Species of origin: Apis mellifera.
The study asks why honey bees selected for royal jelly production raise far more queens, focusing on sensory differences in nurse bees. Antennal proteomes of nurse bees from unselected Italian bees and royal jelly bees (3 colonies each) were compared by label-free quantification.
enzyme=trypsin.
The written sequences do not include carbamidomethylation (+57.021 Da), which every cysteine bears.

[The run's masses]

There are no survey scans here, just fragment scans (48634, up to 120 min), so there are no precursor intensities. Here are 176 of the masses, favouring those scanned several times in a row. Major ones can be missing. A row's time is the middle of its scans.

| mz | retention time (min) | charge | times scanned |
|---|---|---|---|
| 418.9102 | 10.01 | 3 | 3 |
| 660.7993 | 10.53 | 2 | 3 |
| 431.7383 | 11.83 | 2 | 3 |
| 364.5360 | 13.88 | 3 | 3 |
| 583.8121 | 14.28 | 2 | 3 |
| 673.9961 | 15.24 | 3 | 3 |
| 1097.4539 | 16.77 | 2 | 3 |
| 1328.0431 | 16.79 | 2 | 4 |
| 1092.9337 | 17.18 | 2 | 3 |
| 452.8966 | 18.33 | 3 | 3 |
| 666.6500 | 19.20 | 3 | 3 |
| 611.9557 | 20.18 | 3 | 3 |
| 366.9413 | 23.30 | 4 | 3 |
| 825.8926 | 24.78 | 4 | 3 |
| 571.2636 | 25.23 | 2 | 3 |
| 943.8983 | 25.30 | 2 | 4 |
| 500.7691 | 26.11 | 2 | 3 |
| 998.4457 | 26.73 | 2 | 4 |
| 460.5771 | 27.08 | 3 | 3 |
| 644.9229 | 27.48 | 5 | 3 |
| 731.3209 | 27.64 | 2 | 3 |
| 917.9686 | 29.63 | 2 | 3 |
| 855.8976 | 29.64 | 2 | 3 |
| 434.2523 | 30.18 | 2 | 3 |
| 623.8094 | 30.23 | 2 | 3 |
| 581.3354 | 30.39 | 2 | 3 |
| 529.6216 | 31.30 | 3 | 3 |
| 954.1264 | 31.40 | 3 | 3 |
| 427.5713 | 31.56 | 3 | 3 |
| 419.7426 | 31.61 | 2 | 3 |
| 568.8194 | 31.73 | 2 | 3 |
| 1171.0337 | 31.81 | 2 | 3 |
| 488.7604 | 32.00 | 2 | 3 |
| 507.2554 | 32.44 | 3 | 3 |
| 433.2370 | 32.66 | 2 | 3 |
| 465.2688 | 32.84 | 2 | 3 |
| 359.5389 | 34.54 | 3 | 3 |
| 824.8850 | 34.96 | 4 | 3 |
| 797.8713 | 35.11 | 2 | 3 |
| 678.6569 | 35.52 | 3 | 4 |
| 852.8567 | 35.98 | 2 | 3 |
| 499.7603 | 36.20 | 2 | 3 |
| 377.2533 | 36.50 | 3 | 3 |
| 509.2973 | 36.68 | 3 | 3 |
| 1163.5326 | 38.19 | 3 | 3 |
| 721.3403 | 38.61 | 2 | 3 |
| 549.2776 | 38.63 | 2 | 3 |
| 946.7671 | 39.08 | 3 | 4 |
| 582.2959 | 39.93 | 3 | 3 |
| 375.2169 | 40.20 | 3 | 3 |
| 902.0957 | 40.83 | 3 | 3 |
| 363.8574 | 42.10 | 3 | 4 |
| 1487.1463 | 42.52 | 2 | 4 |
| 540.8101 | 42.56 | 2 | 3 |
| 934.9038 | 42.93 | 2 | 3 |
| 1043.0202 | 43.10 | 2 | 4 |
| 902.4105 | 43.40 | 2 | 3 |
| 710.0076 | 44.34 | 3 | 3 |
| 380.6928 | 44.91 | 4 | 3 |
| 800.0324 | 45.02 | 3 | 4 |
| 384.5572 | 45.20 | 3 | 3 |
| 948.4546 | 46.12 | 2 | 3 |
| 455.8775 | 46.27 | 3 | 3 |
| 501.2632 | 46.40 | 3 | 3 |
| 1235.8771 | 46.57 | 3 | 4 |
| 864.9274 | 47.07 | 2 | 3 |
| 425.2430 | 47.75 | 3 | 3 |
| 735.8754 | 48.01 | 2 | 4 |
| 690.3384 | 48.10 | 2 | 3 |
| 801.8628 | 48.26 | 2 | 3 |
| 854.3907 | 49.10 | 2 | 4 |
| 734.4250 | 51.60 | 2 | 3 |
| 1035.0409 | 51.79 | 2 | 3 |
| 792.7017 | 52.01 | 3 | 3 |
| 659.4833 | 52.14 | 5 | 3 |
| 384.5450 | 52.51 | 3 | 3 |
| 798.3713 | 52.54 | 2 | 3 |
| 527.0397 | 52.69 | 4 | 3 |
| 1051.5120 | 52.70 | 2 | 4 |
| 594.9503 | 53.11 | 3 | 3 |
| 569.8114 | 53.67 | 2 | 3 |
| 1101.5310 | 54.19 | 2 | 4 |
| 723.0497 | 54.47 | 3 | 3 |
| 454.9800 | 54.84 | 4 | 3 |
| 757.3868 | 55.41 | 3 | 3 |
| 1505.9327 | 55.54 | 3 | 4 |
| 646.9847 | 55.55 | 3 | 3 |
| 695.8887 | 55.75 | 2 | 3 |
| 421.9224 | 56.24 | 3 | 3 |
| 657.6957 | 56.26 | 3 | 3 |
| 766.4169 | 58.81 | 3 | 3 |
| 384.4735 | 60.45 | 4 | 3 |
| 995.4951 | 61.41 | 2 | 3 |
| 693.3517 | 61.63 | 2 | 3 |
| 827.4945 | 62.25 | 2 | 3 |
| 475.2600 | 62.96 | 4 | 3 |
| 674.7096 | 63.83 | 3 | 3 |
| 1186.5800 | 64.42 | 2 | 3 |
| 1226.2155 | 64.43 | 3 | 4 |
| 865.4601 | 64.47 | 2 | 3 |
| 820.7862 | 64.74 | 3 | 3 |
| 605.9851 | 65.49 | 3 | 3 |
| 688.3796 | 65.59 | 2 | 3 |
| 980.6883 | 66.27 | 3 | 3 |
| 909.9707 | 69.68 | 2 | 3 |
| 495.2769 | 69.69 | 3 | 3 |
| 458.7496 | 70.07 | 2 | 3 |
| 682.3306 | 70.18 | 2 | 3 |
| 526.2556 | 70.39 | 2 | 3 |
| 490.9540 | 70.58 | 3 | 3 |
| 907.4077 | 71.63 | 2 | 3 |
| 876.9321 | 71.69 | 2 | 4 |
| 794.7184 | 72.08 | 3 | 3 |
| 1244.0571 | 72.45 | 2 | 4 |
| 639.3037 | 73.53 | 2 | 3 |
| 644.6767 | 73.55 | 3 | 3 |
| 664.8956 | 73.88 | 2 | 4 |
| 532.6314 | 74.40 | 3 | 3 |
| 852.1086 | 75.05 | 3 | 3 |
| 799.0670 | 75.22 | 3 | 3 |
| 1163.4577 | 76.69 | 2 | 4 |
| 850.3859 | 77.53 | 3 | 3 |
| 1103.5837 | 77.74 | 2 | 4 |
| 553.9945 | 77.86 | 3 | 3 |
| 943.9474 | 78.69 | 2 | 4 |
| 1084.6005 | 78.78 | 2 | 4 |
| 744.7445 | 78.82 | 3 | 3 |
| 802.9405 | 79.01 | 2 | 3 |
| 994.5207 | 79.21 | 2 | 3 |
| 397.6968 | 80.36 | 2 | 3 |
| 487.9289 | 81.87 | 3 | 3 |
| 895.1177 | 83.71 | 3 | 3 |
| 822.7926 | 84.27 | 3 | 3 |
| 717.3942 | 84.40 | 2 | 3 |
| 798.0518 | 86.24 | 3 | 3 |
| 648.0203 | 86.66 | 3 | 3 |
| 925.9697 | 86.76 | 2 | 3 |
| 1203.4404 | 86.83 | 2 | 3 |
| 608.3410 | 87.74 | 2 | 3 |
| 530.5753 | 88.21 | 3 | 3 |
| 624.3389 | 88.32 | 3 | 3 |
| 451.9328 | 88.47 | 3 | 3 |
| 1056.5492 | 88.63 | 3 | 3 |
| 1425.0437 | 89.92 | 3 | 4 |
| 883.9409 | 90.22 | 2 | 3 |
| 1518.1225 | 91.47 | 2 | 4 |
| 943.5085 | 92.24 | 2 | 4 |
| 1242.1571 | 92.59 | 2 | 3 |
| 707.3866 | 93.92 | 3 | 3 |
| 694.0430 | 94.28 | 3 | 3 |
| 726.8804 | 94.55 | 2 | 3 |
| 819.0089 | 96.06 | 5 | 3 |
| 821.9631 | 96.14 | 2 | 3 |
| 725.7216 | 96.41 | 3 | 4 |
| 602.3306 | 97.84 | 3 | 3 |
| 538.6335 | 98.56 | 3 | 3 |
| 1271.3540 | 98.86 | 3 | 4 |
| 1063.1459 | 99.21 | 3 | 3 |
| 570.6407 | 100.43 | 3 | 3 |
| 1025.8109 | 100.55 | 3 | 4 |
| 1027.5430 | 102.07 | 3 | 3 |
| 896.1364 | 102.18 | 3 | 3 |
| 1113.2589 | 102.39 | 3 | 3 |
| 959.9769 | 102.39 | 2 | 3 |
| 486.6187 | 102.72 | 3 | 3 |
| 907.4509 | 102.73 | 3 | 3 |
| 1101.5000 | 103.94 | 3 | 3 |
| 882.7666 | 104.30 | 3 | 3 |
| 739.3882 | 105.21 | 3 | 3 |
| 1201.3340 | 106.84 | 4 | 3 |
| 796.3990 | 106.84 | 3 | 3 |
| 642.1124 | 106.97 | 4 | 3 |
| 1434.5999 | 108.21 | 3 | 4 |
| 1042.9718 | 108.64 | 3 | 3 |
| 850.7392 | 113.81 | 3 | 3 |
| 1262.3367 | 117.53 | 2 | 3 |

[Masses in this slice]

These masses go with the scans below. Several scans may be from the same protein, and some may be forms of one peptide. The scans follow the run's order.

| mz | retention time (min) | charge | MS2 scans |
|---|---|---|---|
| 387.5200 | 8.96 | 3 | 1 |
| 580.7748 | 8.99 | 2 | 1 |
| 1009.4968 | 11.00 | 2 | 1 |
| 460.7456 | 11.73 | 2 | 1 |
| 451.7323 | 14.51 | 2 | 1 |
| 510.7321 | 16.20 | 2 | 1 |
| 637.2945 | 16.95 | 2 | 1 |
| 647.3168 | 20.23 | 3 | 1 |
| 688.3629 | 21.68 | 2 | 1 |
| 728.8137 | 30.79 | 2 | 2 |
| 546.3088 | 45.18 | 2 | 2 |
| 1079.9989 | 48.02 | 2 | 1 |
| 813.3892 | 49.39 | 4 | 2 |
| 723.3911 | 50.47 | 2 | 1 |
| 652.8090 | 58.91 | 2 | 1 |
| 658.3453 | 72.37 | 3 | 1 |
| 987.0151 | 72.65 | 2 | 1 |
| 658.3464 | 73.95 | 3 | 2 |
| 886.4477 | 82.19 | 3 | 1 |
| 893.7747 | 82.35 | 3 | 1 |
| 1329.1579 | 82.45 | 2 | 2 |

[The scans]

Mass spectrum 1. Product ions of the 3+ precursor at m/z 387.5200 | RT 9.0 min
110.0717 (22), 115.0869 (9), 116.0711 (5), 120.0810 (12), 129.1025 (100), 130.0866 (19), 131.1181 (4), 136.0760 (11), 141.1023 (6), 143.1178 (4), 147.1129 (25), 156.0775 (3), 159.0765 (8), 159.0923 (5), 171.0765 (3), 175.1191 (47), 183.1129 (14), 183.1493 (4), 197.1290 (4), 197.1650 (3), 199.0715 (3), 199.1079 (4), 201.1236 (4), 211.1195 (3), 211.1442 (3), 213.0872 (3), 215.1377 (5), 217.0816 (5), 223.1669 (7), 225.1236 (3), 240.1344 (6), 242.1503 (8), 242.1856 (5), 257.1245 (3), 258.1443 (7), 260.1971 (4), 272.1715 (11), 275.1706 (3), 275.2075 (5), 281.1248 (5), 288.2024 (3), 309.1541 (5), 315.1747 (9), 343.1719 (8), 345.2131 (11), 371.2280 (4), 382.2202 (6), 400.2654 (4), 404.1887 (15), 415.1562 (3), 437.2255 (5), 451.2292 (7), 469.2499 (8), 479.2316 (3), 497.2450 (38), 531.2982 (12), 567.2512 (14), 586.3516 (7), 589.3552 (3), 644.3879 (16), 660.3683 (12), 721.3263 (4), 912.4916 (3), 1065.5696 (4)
ID: DARPGPYNDR 0.99
Protein: Spidroin-2 isoform X1 (409486, A0A7M7MP74)
Ion assignments:
Y immonium 136.0760
a2 159.0765
y1 175.1191
a3 315.1747
b3 343.1719
int ARPG 382.2202
y3 404.1887
a5 469.2499
b5-H2O 479.2316
b5 497.2450
y4 567.2512
y6 721.3263

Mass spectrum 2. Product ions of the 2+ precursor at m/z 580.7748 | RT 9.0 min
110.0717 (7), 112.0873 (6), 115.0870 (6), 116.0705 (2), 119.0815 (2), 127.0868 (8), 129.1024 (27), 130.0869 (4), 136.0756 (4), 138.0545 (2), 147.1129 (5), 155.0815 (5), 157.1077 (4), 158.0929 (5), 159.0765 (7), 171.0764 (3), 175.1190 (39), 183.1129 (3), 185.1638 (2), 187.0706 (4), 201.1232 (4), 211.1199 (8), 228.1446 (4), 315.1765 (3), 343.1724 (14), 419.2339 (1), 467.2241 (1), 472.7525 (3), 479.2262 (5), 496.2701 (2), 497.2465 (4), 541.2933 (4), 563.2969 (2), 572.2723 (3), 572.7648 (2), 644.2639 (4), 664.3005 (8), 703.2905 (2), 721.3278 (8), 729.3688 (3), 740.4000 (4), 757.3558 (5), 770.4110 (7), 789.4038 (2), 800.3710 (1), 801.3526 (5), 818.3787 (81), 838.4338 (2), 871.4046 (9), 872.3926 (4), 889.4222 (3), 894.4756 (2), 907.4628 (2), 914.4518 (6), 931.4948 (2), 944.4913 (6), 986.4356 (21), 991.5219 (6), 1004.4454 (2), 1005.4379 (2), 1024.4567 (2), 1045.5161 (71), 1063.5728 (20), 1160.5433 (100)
Same neutral mass as scan 1, in a different charge state and at about the same time. The peaks in common include scan 1's b3, b5, y1 and y6.
ID: DARPGPYNDR 0.99
Protein: Spidroin-2 isoform X1 (409486, A0A7M7MP74)
Ion assignments:
R-NH3 immonium 112.0873
int PG-CO 127.0868
Y immonium 136.0756
int PG 155.0815
y1-H2O 157.1077
y1-NH3 158.0929
a2 159.0765
y1 175.1190
b2 187.0706
int AR 228.1446
a3 315.1765
b3 343.1724
y8-NH3^2+ 479.2262
b5 497.2465
int PGPYND 644.2639
y5 664.3005
y6 721.3278
a7 729.3688
b7 757.3558
y7-H2O 800.3710
y7-NH3 801.3526
y7 818.3787
b8 871.4046
b9 986.4356
y9 1045.5161
precursor 1160.5433

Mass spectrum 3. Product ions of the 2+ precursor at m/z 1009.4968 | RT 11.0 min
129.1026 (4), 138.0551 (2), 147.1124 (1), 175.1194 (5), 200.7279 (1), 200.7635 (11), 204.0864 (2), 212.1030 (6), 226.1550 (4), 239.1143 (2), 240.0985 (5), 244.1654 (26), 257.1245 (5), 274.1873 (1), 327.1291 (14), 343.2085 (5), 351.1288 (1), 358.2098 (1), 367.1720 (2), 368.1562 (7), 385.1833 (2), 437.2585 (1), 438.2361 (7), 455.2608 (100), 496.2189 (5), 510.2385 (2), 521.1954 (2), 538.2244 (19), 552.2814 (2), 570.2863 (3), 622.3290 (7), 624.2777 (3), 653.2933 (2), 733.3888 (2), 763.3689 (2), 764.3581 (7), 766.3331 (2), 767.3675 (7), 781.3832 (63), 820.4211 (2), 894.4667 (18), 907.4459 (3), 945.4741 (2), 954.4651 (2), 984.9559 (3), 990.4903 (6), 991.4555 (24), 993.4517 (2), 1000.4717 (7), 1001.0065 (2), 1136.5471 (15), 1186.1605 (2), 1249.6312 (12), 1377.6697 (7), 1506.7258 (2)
ID: QQQQQQIQTSSSTTTPAR 0.99
Protein: Tensin-3 isoform X1 (LOC408429, A0A7M7GNL5)
Ion assignments:
y1 175.1194
b2-H2O 239.1143
b2-NH3 240.0985
b2 257.1245
y3 343.2085
b3-H2O 367.1720
b3-NH3 368.1562
b3 385.1833
b4-NH3 496.2189
b5-NH3 624.2777
y7 733.3888
y8 820.4211
y9 907.4459
y17^2+ 945.4741
y10-H2O 990.4903
y10-NH3 991.4555
y11 1136.5471
y12 1249.6312
y13 1377.6697

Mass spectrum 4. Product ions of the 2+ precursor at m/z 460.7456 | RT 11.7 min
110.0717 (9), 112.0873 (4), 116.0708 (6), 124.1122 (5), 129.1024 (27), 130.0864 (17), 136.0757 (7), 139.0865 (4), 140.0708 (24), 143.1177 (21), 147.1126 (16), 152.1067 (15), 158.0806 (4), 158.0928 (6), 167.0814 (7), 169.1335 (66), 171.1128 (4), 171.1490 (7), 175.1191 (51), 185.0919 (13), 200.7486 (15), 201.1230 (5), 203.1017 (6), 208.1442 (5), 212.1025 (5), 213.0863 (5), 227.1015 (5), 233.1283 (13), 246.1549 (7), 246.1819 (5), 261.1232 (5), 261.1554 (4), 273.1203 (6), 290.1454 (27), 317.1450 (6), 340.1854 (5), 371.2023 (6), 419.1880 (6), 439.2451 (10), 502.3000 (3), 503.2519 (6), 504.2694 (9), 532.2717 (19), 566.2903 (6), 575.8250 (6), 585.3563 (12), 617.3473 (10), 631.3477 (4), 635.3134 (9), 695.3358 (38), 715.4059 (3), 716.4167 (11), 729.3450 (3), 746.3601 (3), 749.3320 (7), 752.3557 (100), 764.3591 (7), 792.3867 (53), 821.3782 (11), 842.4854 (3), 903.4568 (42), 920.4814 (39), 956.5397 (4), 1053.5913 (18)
ID: KPELYDR 0.99
Protein: RNA polymerase II elongation factor Ell isoform X1 (409928, A0A7M7L471)
Ion assignments:
R-NH3 immonium 112.0873
Y immonium 136.0757
y1-NH3 158.0928
y1 175.1191
b2-H2O 208.1442
y2-NH3 273.1203
y2 290.1454
int PEL 340.1854
int PELY 503.2519
y4 566.2903
b5 631.3477
y5 695.3358
b6-NH3 729.3450
b6 746.3601
y6 792.3867
precursor 920.4814

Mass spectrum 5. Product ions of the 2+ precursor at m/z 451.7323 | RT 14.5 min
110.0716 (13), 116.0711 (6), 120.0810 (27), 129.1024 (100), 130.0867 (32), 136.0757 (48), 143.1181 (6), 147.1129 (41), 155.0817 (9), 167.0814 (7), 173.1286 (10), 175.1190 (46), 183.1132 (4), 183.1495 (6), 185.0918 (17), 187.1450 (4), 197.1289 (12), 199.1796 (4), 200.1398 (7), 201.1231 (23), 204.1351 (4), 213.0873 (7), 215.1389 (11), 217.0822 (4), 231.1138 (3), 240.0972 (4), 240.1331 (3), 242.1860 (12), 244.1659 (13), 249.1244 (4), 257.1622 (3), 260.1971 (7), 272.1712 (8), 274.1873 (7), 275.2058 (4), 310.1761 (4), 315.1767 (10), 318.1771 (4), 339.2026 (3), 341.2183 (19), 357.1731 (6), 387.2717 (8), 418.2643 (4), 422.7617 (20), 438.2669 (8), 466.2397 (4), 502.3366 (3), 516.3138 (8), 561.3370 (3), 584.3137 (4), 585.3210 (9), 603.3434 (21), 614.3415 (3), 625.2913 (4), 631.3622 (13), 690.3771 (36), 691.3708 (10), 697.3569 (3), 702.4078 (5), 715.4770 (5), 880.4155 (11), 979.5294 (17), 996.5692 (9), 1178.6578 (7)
ID: DPSSELVR 0.99
Protein: Tensin-3 isoform X1 (LOC408429, A0A7M7GNL5)
Ion assignments:
y1 175.1190
a2 185.0918
b2 213.0873
y2-NH3 257.1622
y2 274.1873
y3 387.2717
y4 516.3138
y5 603.3434
y6 690.3771

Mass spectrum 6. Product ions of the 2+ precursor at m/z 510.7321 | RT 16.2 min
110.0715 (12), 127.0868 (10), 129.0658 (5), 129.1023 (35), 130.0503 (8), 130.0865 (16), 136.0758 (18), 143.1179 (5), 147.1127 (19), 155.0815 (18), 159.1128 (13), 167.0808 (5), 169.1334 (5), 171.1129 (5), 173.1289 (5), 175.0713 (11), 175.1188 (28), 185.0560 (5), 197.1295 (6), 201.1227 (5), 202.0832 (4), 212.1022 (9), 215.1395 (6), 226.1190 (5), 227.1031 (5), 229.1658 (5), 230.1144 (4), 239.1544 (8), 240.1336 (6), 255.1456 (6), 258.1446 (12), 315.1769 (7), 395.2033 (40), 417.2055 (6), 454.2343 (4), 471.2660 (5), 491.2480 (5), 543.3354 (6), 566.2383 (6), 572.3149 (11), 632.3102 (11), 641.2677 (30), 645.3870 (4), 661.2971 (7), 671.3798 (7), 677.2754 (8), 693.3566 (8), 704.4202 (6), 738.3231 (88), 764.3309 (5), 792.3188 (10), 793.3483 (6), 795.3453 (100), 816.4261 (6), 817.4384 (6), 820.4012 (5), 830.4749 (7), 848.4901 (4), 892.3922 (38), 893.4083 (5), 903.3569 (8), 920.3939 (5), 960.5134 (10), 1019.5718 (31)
ID: GAPGPMDYGR 0.99
Protein: Spidroin-2 isoform X1 (409486, A0A7M7MP74)
Ion assignments:
int PG-CO 127.0868
b2 129.0658
Y immonium 136.0758
int PG 155.0815
y1 175.1188
b3 226.1190
y3 395.2033
y5 641.2677
y6 738.3231
y7 795.3453
y8 892.3922

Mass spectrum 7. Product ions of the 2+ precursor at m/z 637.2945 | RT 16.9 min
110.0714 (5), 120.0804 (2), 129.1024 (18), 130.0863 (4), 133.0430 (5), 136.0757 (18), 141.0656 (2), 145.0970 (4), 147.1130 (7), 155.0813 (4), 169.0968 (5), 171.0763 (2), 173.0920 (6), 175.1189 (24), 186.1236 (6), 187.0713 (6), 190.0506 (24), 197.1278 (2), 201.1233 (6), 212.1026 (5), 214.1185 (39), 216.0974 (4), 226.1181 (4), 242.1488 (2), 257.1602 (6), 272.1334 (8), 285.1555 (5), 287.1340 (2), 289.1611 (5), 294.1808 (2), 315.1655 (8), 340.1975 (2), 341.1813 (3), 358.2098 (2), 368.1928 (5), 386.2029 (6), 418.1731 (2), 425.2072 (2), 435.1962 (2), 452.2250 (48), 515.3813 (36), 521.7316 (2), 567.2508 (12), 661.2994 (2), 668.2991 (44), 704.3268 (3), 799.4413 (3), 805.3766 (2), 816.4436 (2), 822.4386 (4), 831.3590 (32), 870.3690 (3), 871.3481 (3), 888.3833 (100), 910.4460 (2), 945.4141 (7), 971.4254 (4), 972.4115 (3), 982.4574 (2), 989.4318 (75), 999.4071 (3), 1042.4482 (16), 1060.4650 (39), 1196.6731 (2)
ID: GGVATGYTDYNR 0.99
Protein: Spidroin-2 isoform X1 (409486, A0A7M7MP74)
Ion assignments:
Y immonium 136.0757
int AT-CO 145.0970
int AT-H2O 155.0813
int AT 173.0920
y1 175.1189
a3 186.1236
b3 214.1185
a4 257.1602
y2-NH3 272.1334
b4 285.1555
y2 289.1611
a5 358.2098
b5-H2O 368.1928
b5 386.2029
y3-NH3 435.1962
y3 452.2250
y9-H2O^2+ 521.7316
y4 567.2508
y5 668.2991
y6 831.3590
y7-H2O 870.3690
y7 888.3833
y8-H2O 971.4254
y8-NH3 972.4115
y8 989.4318
y9-H2O 1042.4482
y9 1060.4650

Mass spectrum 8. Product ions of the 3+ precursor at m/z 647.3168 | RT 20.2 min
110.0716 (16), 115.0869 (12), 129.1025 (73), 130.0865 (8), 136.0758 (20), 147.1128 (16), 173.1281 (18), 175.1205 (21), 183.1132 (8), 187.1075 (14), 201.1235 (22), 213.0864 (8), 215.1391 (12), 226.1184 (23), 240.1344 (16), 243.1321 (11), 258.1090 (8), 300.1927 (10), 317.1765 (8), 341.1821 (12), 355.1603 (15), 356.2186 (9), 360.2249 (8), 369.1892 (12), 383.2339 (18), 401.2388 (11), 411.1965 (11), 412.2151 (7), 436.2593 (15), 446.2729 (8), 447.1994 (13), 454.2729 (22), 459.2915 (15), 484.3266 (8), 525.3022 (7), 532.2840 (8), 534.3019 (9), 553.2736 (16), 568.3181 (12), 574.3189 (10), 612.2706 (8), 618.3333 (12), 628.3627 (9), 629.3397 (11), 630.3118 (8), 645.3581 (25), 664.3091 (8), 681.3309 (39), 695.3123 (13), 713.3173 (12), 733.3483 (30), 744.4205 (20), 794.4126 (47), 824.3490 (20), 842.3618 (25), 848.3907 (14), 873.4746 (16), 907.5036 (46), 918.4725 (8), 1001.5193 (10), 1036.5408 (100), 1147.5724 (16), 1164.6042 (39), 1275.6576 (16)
ID: SSVHSNTEPQEVADVNVK 0.99
Protein: Tensin-3 isoform X1 (LOC408429, A0A7M7GNL5)
Ion assignments:
H immonium 110.0716
y1-H2O 129.1025
y1-NH3 130.0865
y1 147.1128
int EPQ 355.1603
y3 360.2249
b4 411.1965
y4 459.2915
y5 574.3189
b6 612.2706
y6 645.3581
b7-H2O 695.3123
b7 713.3173
y7 744.4205
b8-H2O 824.3490
b8 842.3618
y8 873.4746
y9 1001.5193
Likely also present: KQELLQSYQR, charge 2, m/z 646.85; its peaks: y1 175.1205, y4 553.2736, y5 681.3309, y6 794.4126, y7 907.5036, y8 1036.5408, y9 1164.6042

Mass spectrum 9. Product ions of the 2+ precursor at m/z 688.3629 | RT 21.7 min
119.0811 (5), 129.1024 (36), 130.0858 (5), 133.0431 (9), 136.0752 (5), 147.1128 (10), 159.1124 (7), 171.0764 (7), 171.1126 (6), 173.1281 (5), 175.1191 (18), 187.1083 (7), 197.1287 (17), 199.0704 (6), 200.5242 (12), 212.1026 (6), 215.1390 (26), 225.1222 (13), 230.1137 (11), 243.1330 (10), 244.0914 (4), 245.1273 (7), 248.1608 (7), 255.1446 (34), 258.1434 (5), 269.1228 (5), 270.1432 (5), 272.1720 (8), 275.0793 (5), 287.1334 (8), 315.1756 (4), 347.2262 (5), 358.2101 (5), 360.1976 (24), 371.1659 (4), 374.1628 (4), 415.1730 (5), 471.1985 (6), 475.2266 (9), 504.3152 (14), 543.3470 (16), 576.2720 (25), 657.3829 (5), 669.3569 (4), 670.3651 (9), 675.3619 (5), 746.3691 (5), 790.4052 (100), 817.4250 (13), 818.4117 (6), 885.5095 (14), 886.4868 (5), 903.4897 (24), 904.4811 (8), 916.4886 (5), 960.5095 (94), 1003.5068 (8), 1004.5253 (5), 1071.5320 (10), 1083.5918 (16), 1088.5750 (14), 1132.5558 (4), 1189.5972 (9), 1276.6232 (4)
ID: VSTQGITLTDNAR 0.99
Protein: Tensin-3 isoform X1 (LOC408429, A0A7M7GNL5)
Ion assignments:
a2 159.1124
int GI 171.1126
y1 175.1191
b2 187.1083
int IT-H2O 197.1287
int TQ-H2O 212.1026
int IT 215.1390
int TQ 230.1137
int TQG-H2O 269.1228
b3-H2O 270.1432
int TQG 287.1334
y3 360.1976
y4 475.2266
y5 576.2720
b7-H2O 669.3569
y7 790.4052
y8 903.4897
y9 960.5095
y10-NH3 1071.5320
y10 1088.5750

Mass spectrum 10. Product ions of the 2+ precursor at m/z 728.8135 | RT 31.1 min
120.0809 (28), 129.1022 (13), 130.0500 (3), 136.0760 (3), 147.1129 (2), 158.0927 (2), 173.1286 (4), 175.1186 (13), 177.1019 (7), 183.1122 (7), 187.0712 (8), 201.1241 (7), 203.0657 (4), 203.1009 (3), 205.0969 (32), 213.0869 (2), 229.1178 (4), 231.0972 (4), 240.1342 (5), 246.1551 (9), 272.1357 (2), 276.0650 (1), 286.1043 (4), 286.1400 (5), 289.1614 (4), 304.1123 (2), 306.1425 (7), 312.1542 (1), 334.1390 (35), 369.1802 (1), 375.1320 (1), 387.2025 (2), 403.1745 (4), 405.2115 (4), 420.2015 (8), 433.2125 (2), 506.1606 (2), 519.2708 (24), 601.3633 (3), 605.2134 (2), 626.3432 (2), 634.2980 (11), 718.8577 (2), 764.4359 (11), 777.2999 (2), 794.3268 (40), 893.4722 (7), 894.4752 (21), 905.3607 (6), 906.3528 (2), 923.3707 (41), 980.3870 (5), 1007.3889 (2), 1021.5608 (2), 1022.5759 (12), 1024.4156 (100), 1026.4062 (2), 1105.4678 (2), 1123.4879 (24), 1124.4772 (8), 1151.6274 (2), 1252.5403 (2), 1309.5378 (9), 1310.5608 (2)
ID: FGEVTECDVMNR 0.99
Protein: Spidroin-2 isoform X1 (409486, A0A7M7MP74)
Ion assignments:
F immonium 120.0809
y1-NH3 158.0927
int VT-CO 173.1286
y1 175.1186
a2 177.1019
int VT-H2O 183.1122
int GE 187.0712
int VT 201.1241
int TE-CO 203.1009
b2 205.0969
int TE-H2O 213.0869
int EV 229.1178
int TE 231.0972
y2-NH3 272.1357
int CD 276.0650
int GEV 286.1400
y2 289.1614
a3 306.1425
b3 334.1390
int CDV 375.1320
y3-NH3 403.1745
a4 405.2115
y3 420.2015
b4 433.2125
y4 519.2708
y5 634.2980
y6-NH3 777.2999
y6 794.3268
y7-H2O 905.3607
y7 923.3707
y8-NH3 1007.3889
y8 1024.4156
y9-H2O 1105.4678
y9 1123.4879
y11 1309.5378
Likely also present: SDTEKEYILEAR, charge 2, m/z 727.36; its peaks: b2 203.0657, y2 246.1551, b3 304.1123, y5 601.3633, y7 893.4722, y8 1021.5608

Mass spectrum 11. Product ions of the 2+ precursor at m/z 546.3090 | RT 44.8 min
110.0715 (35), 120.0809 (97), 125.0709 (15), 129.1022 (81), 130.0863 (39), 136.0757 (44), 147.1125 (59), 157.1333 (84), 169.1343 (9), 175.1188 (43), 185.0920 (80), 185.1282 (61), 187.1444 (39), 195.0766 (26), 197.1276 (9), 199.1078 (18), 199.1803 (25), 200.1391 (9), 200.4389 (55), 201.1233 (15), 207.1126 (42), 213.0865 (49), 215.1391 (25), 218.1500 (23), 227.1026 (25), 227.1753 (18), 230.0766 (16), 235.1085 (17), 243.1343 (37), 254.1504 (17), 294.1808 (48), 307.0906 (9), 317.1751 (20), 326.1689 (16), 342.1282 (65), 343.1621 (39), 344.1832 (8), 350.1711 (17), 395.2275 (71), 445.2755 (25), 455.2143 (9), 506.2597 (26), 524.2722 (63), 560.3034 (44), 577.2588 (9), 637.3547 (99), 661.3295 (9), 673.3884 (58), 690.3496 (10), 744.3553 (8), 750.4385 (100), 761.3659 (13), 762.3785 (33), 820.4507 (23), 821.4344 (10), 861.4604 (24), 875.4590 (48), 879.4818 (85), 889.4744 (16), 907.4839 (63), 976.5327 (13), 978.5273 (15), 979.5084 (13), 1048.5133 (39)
ID: LASFIDNIAK 0.99
Protein: 4a-hydroxytetrahydrobiopterin dehydratase (LOC411607, A0A7M7GQ55)
Ion assignments:
F immonium 120.0809
y1-H2O 129.1022
y1-NH3 130.0863
y1 147.1125
a2 157.1333
b2 185.1282
y2-H2O 200.1391
y2-NH3 201.1233
y2 218.1500
b3-H2O 254.1504
int IDN 343.1621
y4 445.2755
y5 560.3034
y6 673.3884
b7-NH3 744.3553
y7 820.4507
y8-H2O 889.4744
y8 907.4839
y9 978.5273

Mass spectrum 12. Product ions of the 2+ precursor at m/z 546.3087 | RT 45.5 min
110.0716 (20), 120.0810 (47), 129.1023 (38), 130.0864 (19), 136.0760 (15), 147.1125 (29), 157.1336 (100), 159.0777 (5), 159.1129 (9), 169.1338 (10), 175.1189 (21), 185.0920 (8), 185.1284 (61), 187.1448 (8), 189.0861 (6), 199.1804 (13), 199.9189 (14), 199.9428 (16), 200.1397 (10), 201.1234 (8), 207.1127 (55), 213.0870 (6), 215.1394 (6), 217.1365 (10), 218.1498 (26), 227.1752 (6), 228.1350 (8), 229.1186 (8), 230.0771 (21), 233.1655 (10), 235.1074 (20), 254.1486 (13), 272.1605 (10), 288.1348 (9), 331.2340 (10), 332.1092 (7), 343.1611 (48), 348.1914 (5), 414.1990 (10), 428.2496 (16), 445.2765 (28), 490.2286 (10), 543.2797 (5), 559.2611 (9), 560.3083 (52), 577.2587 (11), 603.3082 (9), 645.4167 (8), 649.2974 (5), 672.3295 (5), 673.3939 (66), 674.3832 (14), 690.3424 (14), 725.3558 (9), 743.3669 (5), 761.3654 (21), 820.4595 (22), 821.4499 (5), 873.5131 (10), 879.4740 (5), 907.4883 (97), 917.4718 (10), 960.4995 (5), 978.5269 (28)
The same precursor as scan 11. Recurring here: scan 11's y1, y2, y4, y5, y6, y7, y8 and y9.
ID: LASFIDNIAK 0.99
Protein: 4a-hydroxytetrahydrobiopterin dehydratase (LOC411607, A0A7M7GQ55)
Ion assignments:
F immonium 120.0810
y1-H2O 129.1023
y1-NH3 130.0864
y1 147.1125
a2 157.1336
int AS 159.0777
b2 185.1284
y2-H2O 200.1397
y2-NH3 201.1234
int SF-CO 207.1127
y2 218.1498
int NI 228.1350
int ID 229.1186
int DN 230.0771
int SF 235.1074
b3-H2O 254.1486
b3 272.1605
y3 331.2340
int IDN 343.1611
int SFI 348.1914
int DNIA 414.1990
y4-NH3 428.2496
y4 445.2765
int FIDN 490.2286
y5-NH3 543.2797
y5 560.3083
y6 673.3939
b7-H2O 743.3669
y7 820.4595
y8 907.4883
y9 978.5269

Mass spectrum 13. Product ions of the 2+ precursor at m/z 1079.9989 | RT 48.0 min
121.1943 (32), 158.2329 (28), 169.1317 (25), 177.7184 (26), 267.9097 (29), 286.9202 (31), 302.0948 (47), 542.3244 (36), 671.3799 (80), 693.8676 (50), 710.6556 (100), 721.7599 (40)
ID: LGDKKFQESTASDSTCQEK 0.35
Protein: Uncharacterized protein LOC411023 isoform X2 (LOC411023, A0A7M7L175), if the peptide is right
Ion assignments:
b5 542.3244
b6-H2O 671.3799

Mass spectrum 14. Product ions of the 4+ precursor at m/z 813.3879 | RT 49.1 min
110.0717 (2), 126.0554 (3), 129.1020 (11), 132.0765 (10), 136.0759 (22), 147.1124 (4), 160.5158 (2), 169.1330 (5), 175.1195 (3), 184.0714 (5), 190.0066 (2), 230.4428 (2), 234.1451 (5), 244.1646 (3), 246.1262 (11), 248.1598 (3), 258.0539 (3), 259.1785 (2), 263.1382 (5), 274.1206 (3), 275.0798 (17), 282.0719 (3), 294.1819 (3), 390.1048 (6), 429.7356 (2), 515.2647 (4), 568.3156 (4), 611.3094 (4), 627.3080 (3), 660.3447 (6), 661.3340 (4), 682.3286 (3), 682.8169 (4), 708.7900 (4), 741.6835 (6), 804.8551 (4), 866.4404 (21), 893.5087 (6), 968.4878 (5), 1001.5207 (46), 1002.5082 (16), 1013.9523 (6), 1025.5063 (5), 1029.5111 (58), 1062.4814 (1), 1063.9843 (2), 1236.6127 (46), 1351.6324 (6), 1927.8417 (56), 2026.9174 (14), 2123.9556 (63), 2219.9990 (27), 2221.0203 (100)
ID: RPGSAVPSGGYPPVGGGYTEGYDRPDAYGPPR with an M+1 precursor 0.90
Protein: Spidroin-2 isoform X1 (409486, A0A7M7MP74)
Ion assignments:
Y immonium 136.0759
y1 175.1195
int PPV 294.1819
b11^2+ 515.2647
b6 568.3156
y6 660.3447
y12^2+ 682.3286
b10 866.4404
y19^2+ 1013.9523
b11 1029.5111
y20^2+ 1062.4814
y18 1927.8417
y19 2026.9174
y20 2123.9556
y21 2221.0203

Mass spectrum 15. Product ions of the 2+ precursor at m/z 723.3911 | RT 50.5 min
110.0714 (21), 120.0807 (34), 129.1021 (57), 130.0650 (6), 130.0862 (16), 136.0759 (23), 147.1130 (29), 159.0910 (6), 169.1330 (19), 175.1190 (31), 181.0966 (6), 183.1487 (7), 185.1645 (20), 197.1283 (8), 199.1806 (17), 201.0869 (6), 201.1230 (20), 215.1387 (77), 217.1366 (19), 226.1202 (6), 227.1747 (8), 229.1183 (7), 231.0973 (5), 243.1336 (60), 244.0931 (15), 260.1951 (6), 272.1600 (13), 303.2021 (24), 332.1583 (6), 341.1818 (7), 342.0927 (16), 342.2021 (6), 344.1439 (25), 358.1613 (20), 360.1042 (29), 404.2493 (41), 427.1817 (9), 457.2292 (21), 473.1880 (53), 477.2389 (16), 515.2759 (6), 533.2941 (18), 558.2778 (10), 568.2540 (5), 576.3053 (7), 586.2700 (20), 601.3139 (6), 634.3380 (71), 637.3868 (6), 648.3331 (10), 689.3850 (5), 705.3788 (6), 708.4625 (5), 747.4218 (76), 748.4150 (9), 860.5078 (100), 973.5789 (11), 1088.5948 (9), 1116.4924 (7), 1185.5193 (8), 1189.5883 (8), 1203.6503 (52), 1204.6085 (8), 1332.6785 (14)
ID: IEDDILITETGVK 0.99
Protein: Xaa-Pro dipeptidase (LOC551552, A0A7M7L657)
Ion assignments:
y1-H2O 129.1021
y1-NH3 130.0862
y1 147.1130
int IL-CO 199.1806
int DI-CO 201.1230
a2 215.1387
int IL 227.1747
int DI 229.1183
int TE 231.0973
b2 243.1336
y3 303.2021
int EDD-H2O 342.0927
int DIL 342.2021
int DDI 344.1439
b3 358.1613
int EDD 360.1042
y4 404.2493
int DDIL 457.2292
b4 473.1880
y5-H2O 515.2759
y5 533.2941
a5 558.2778
b5-H2O 568.2540
b5 586.2700
y6 634.3380
y7 747.4218
y8 860.5078
y9 973.5789
y11 1203.6503
y12 1332.6785

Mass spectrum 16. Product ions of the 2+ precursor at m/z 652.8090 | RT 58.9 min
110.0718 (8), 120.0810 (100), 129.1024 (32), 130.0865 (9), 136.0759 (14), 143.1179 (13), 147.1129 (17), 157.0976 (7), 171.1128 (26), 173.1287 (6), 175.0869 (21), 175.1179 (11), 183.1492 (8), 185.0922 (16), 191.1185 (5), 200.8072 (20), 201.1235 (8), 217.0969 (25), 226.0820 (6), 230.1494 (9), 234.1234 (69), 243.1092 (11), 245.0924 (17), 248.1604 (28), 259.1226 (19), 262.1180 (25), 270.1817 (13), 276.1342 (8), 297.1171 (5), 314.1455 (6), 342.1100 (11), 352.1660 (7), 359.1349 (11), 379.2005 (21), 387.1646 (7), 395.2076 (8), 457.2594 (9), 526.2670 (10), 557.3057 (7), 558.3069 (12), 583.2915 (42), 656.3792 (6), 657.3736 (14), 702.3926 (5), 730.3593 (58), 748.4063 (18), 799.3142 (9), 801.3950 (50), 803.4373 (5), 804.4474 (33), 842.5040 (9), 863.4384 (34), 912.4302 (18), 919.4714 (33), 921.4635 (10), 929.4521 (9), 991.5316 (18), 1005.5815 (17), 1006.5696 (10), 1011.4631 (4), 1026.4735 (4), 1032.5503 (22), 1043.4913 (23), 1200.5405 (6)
ID: NFNQAFGFMTK 0.99
Protein: 4a-hydroxytetrahydrobiopterin dehydratase (LOC411607, A0A7M7GQ55)
Ion assignments:
F immonium 120.0810
y1-H2O 129.1024
y1-NH3 130.0865
y1 147.1129
y2-H2O 230.1494
a2 234.1234
int NQ 243.1092
b2-NH3 245.0924
y2 248.1604
b2 262.1180
int AFG 276.1342
int NQA 314.1455
int FGF 352.1660
b3-NH3 359.1349
y3 379.2005
y4 526.2670
y5 583.2915
y6 730.3593
y7 801.3950
y8-NH3 912.4302
y8 929.4521
y9-NH3 1026.4735
y9 1043.4913

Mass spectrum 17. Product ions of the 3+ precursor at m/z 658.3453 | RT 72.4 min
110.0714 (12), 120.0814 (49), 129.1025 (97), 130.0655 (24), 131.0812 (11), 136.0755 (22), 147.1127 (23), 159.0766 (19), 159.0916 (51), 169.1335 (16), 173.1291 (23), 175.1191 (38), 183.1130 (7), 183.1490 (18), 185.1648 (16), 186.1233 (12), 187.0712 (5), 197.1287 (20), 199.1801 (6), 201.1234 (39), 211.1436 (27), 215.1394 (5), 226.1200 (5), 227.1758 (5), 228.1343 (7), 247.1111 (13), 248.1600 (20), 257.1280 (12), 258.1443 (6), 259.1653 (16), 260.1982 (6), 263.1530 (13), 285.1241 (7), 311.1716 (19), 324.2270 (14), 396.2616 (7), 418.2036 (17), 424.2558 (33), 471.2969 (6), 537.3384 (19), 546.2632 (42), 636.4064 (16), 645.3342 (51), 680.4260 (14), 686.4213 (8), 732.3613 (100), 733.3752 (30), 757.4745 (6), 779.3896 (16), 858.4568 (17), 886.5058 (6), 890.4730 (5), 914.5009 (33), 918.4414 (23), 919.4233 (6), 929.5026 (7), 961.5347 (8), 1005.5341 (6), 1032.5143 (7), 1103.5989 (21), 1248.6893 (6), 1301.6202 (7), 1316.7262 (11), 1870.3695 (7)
ID: DLKPLLFNNWSVQQDR 0.99
Protein: 4a-hydroxytetrahydrobiopterin dehydratase (LOC411607, A0A7M7GQ55)
Ion assignments:
F immonium 120.0814
W immonium 159.0916
y1 175.1191
a2 201.1234
int PLL 324.2270
y3 418.2036
int PLLF 471.2969
y4 546.2632
y5 645.3342
y6 732.3613
y7 918.4414
y15^2+ 929.5026

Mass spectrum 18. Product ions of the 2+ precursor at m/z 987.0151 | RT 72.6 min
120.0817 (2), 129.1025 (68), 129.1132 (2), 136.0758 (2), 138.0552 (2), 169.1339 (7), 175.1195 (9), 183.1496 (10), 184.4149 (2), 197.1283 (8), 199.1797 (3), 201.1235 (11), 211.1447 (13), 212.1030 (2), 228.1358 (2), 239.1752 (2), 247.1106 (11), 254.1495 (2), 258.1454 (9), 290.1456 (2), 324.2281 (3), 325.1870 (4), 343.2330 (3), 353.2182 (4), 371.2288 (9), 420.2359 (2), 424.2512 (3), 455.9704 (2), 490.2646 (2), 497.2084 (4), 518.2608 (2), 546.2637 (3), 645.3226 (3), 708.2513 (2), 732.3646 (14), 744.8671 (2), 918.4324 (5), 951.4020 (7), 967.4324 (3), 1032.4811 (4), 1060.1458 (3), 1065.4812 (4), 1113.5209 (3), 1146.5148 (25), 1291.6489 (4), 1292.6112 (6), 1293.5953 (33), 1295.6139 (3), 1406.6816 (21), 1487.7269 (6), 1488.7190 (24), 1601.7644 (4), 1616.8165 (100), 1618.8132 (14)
Same neutral mass as scan 17, in a different charge state and at about the same time. The peaks in common include scan 17's y1, y4, y5, y6 and y7.
ID: DLKPLLFNNWSVQQDR 0.99
Protein: 4a-hydroxytetrahydrobiopterin dehydratase (LOC411607, A0A7M7GQ55)
Ion assignments:
F immonium 120.0817
R immonium 129.1132
y1 175.1195
int PL-CO 183.1496
a2 201.1235
int PL 211.1447
int VQ 228.1358
y2 290.1456
int PLL 324.2281
y4 546.2637
y5 645.3226
y6 732.3646
y7 918.4324
y8 1032.4811
y9 1146.5148
y10 1293.5953
y11 1406.6816
y13 1616.8165

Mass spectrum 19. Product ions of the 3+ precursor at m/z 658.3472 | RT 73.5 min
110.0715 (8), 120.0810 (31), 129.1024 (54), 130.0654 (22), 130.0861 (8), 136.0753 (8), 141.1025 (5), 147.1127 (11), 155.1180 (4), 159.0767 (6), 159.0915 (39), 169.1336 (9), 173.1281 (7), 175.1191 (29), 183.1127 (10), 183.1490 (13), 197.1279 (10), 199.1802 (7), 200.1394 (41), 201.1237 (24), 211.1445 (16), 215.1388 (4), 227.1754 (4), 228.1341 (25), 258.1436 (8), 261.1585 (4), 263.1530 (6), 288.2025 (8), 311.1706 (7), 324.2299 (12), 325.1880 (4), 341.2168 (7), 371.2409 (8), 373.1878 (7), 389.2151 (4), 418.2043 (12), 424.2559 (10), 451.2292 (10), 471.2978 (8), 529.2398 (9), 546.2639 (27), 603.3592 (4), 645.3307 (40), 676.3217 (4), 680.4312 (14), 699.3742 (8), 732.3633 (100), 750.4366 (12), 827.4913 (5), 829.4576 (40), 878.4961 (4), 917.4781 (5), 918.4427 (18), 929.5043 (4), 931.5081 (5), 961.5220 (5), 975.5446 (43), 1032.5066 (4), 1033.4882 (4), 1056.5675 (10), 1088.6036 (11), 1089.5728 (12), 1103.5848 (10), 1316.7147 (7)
Same neutral mass as scan 18, in a different charge state. Recurring here: scan 18's y1, y4, y5, y6 and y7.
ID: DLKPLLFNNWSVQQDR 0.99
Protein: 4a-hydroxytetrahydrobiopterin dehydratase (LOC411607, A0A7M7GQ55)
Ion assignments:
F immonium 120.0810
W immonium 159.0915
y1 175.1191
a2 201.1237
int PLL 324.2299
int WSV 373.1878
y3 418.2043
int PLLF 471.2978
y4-NH3 529.2398
y4 546.2639
y5 645.3307
b6 680.4312
y6 732.3633
y7 918.4427
y15^2+ 929.5043

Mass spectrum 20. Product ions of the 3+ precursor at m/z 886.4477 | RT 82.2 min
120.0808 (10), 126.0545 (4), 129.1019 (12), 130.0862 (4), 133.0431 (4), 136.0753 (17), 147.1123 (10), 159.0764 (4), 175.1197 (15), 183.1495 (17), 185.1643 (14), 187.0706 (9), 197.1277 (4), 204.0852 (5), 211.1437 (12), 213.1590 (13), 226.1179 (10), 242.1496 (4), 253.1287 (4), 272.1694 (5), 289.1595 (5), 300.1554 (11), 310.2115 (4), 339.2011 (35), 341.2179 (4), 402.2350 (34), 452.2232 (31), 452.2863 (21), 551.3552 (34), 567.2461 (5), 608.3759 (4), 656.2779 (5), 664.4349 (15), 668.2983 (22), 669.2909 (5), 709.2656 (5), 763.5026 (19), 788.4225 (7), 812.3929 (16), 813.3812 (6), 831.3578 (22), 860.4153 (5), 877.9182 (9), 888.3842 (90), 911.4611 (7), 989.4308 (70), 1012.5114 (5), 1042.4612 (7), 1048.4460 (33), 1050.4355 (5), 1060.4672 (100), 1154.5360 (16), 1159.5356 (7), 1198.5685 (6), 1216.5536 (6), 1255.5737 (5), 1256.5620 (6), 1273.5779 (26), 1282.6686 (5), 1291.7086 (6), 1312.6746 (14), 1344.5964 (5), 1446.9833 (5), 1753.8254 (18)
Compared with scan 7, the neutral mass is about 1383.75 Da heavier. Shared peaks include scan 7's y2, y3, y4, y5, y6, y7, y8 and y9.
ID: VLPIQLVGYDGSAAGGVATGYTDYNR 0.99
Protein: Spidroin-2 isoform X1 (409486, A0A7M7MP74)
Ion assignments:
Y immonium 136.0753
int SA 159.0764
y1 175.1197
int LP-CO 183.1495
a2 185.1643
int LP 211.1437
b2 213.1590
int IQ 242.1496
y2 289.1595
b3 310.2115
int PIQ 339.2011
int QLV 341.2179
y3 452.2232
int LPIQ 452.2863
b5 551.3552
y4 567.2461
int PIQLVG 608.3759
b6 664.4349
y5 668.2983
b7 763.5026
y6 831.3578
y7 888.3842
y8 989.4308
y9-H2O 1042.4612
y9 1060.4672
y10 1159.5356
y11 1216.5536
y12-H2O 1255.5737
y12-NH3 1256.5620
y12 1273.5779
y13 1344.5964

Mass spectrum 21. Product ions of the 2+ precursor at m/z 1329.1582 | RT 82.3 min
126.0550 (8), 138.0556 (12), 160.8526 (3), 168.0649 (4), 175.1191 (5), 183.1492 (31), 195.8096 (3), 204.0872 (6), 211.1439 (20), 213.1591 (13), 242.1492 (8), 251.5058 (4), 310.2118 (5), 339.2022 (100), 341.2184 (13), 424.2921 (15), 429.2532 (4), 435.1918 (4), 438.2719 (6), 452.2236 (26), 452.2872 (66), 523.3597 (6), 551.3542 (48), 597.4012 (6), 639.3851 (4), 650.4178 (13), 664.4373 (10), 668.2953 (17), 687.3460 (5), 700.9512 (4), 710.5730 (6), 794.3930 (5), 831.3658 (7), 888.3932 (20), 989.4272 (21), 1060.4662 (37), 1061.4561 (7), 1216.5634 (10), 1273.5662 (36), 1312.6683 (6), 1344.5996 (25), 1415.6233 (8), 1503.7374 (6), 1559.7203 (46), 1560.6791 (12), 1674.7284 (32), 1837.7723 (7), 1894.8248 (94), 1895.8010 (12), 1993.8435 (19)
The same neutral mass as scan 20, in a different charge state and at about the same time. Recurring here: that scan's y5, y6, y7, y8, y9, y11, y12 and y13.
ID: VLPIQLVGYDGSAAGGVATGYTDYNR 0.99
Protein: Spidroin-2 isoform X1 (409486, A0A7M7MP74)
Ion assignments:
y1 175.1191
int LP-CO 183.1492
int LP 211.1439
b2 213.1591
int IQ 242.1492
b3 310.2118
int PIQ 339.2022
int QLV 341.2184
y3-NH3 435.1918
y3 452.2236
int LPIQ 452.2872
a5 523.3597
b5 551.3542
b6 664.4373
y5 668.2953
y6 831.3658
y7 888.3932
y8 989.4272
y9 1060.4662
y11 1216.5634
y12 1273.5662
y13 1344.5996
y16 1559.7203
y17 1674.7284
y18 1837.7723
y19 1894.8248

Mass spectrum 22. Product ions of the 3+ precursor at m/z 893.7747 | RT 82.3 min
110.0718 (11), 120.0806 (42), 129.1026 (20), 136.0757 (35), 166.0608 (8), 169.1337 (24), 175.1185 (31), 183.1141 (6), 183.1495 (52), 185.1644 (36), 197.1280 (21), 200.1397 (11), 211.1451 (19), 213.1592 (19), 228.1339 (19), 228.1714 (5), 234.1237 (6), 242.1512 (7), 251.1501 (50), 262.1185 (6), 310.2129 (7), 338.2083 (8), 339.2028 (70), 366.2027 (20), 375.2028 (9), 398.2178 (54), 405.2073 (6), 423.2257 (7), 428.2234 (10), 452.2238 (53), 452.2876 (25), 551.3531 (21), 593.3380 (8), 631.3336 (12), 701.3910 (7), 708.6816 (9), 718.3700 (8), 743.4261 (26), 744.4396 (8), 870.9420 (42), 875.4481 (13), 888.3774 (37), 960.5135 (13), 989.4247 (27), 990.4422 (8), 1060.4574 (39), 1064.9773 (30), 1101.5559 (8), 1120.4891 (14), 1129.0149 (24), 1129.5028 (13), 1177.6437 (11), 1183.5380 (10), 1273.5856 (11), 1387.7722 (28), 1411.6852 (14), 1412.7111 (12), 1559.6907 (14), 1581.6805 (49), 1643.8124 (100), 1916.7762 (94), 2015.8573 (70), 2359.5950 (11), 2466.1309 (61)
Against scan 20, this peptide measures about 21.98 Da heavier. Recurring here: that scan's b3, b5, y1, y3, y7, y8, y9 and y12.
ID: VLPIQLVGYDGSAAGGVATGYTDYNR with a sodium ion in place of a proton (+21.982 Da) (unlocalised) 0.90
Protein: Spidroin-2 isoform X1 (409486, A0A7M7MP74)
Ion assignments:
Y immonium 136.0757
y1 175.1185
a2 185.1644
b2 213.1592
int GVA 228.1339
b3 310.2129
int PIQ 339.2028
y3 452.2238
int LPIQ 452.2876
b5 551.3531
y7 888.3774
y8 989.4247
y9 1060.4574
y21^2+ 1064.9773
y22-NH3^2+ 1120.4891
y22^2+ 1129.0149
b11 1177.6437
y12 1273.5856
y16 1559.6907
y19 1916.7762
y20 2015.8573

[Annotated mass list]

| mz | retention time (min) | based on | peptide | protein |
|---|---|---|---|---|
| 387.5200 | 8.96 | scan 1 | DARPGPYNDR | Spidroin-2 isoform X1 (A0A7M7MP74) |
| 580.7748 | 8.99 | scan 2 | DARPGPYNDR | Spidroin-2 isoform X1 (A0A7M7MP74) |
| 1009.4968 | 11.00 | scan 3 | QQQQQQIQTSSSTTTPAR | Tensin-3 isoform X1 (A0A7M7GNL5) |
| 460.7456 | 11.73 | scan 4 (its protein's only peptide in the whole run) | KPELYDR | RNA polymerase II elongation factor Ell isoform X1 (A0A7M7L471) (rests on one peptide) |
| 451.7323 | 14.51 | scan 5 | DPSSELVR | Tensin-3 isoform X1 (A0A7M7GNL5) |
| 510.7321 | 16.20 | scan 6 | GAPGPMDYGR | Spidroin-2 isoform X1 (A0A7M7MP74) |
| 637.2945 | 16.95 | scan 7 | GGVATGYTDYNR | Spidroin-2 isoform X1 (A0A7M7MP74) |
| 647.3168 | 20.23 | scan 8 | SSVHSNTEPQEVADVNVK | Tensin-3 isoform X1 (A0A7M7GNL5) |
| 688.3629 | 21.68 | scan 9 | VSTQGITLTDNAR | Tensin-3 isoform X1 (A0A7M7GNL5) |
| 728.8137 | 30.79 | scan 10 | FGEVTECDVMNR | Spidroin-2 isoform X1 (A0A7M7MP74) |
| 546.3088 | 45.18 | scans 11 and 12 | LASFIDNIAK | 4a-hydroxytetrahydrobiopterin dehydratase (A0A7M7GQ55) |
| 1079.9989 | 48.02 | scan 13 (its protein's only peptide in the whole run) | LGDKKFQESTASDSTCQEK (only a guess) | Uncharacterized protein LOC411023 isoform X2 (A0A7M7L175), if the peptide is right (rests on one peptide) |
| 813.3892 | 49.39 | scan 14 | RPGSAVPSGGYPPVGGGYTEGYDRPDAYGPPR with an M+1 precursor | Spidroin-2 isoform X1 (A0A7M7MP74) |
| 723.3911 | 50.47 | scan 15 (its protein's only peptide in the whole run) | IEDDILITETGVK | Xaa-Pro dipeptidase (A0A7M7L657) (rests on one peptide) |
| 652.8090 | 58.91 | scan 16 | NFNQAFGFMTK | 4a-hydroxytetrahydrobiopterin dehydratase (A0A7M7GQ55) |
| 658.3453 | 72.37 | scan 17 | DLKPLLFNNWSVQQDR | 4a-hydroxytetrahydrobiopterin dehydratase (A0A7M7GQ55) |
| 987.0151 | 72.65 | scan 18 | DLKPLLFNNWSVQQDR | 4a-hydroxytetrahydrobiopterin dehydratase (A0A7M7GQ55) |
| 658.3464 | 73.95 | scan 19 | DLKPLLFNNWSVQQDR | 4a-hydroxytetrahydrobiopterin dehydratase (A0A7M7GQ55) |
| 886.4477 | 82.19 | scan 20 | VLPIQLVGYDGSAAGGVATGYTDYNR | Spidroin-2 isoform X1 (A0A7M7MP74) |
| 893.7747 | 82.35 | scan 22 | VLPIQLVGYDGSAAGGVATGYTDYNR, carrying a sodium ion in place of a proton (+21.982 Da) at an undetermined site | Spidroin-2 isoform X1 (A0A7M7MP74) |
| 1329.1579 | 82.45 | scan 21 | VLPIQLVGYDGSAAGGVATGYTDYNR | Spidroin-2 isoform X1 (A0A7M7MP74) |

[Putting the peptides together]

- Scans 1, 2, 6, 7, 10, 14, 20, 21 and 22: 6 peptides of Spidroin-2 isoform X1 (409486, A0A7M7MP74). These scans cover residues 33-44, 111-120, 122-147, 239-248 and 369-400 of its 416 residues.
- Scans 3, 5, 8 and 9: 4 peptides of Tensin-3 isoform X1 (LOC408429, A0A7M7GNL5). These scans cover residues 162-179, 1392-1409, 1471-1478 and 1593-1605 of its 1696 residues.
- Scans 11, 12, 16, 17, 18 and 19: 3 peptides of 4a-hydroxytetrahydrobiopterin dehydratase (LOC411607, A0A7M7GQ55). These scans cover residues 54-69, 80-90 and 130-139 of its 143 residues.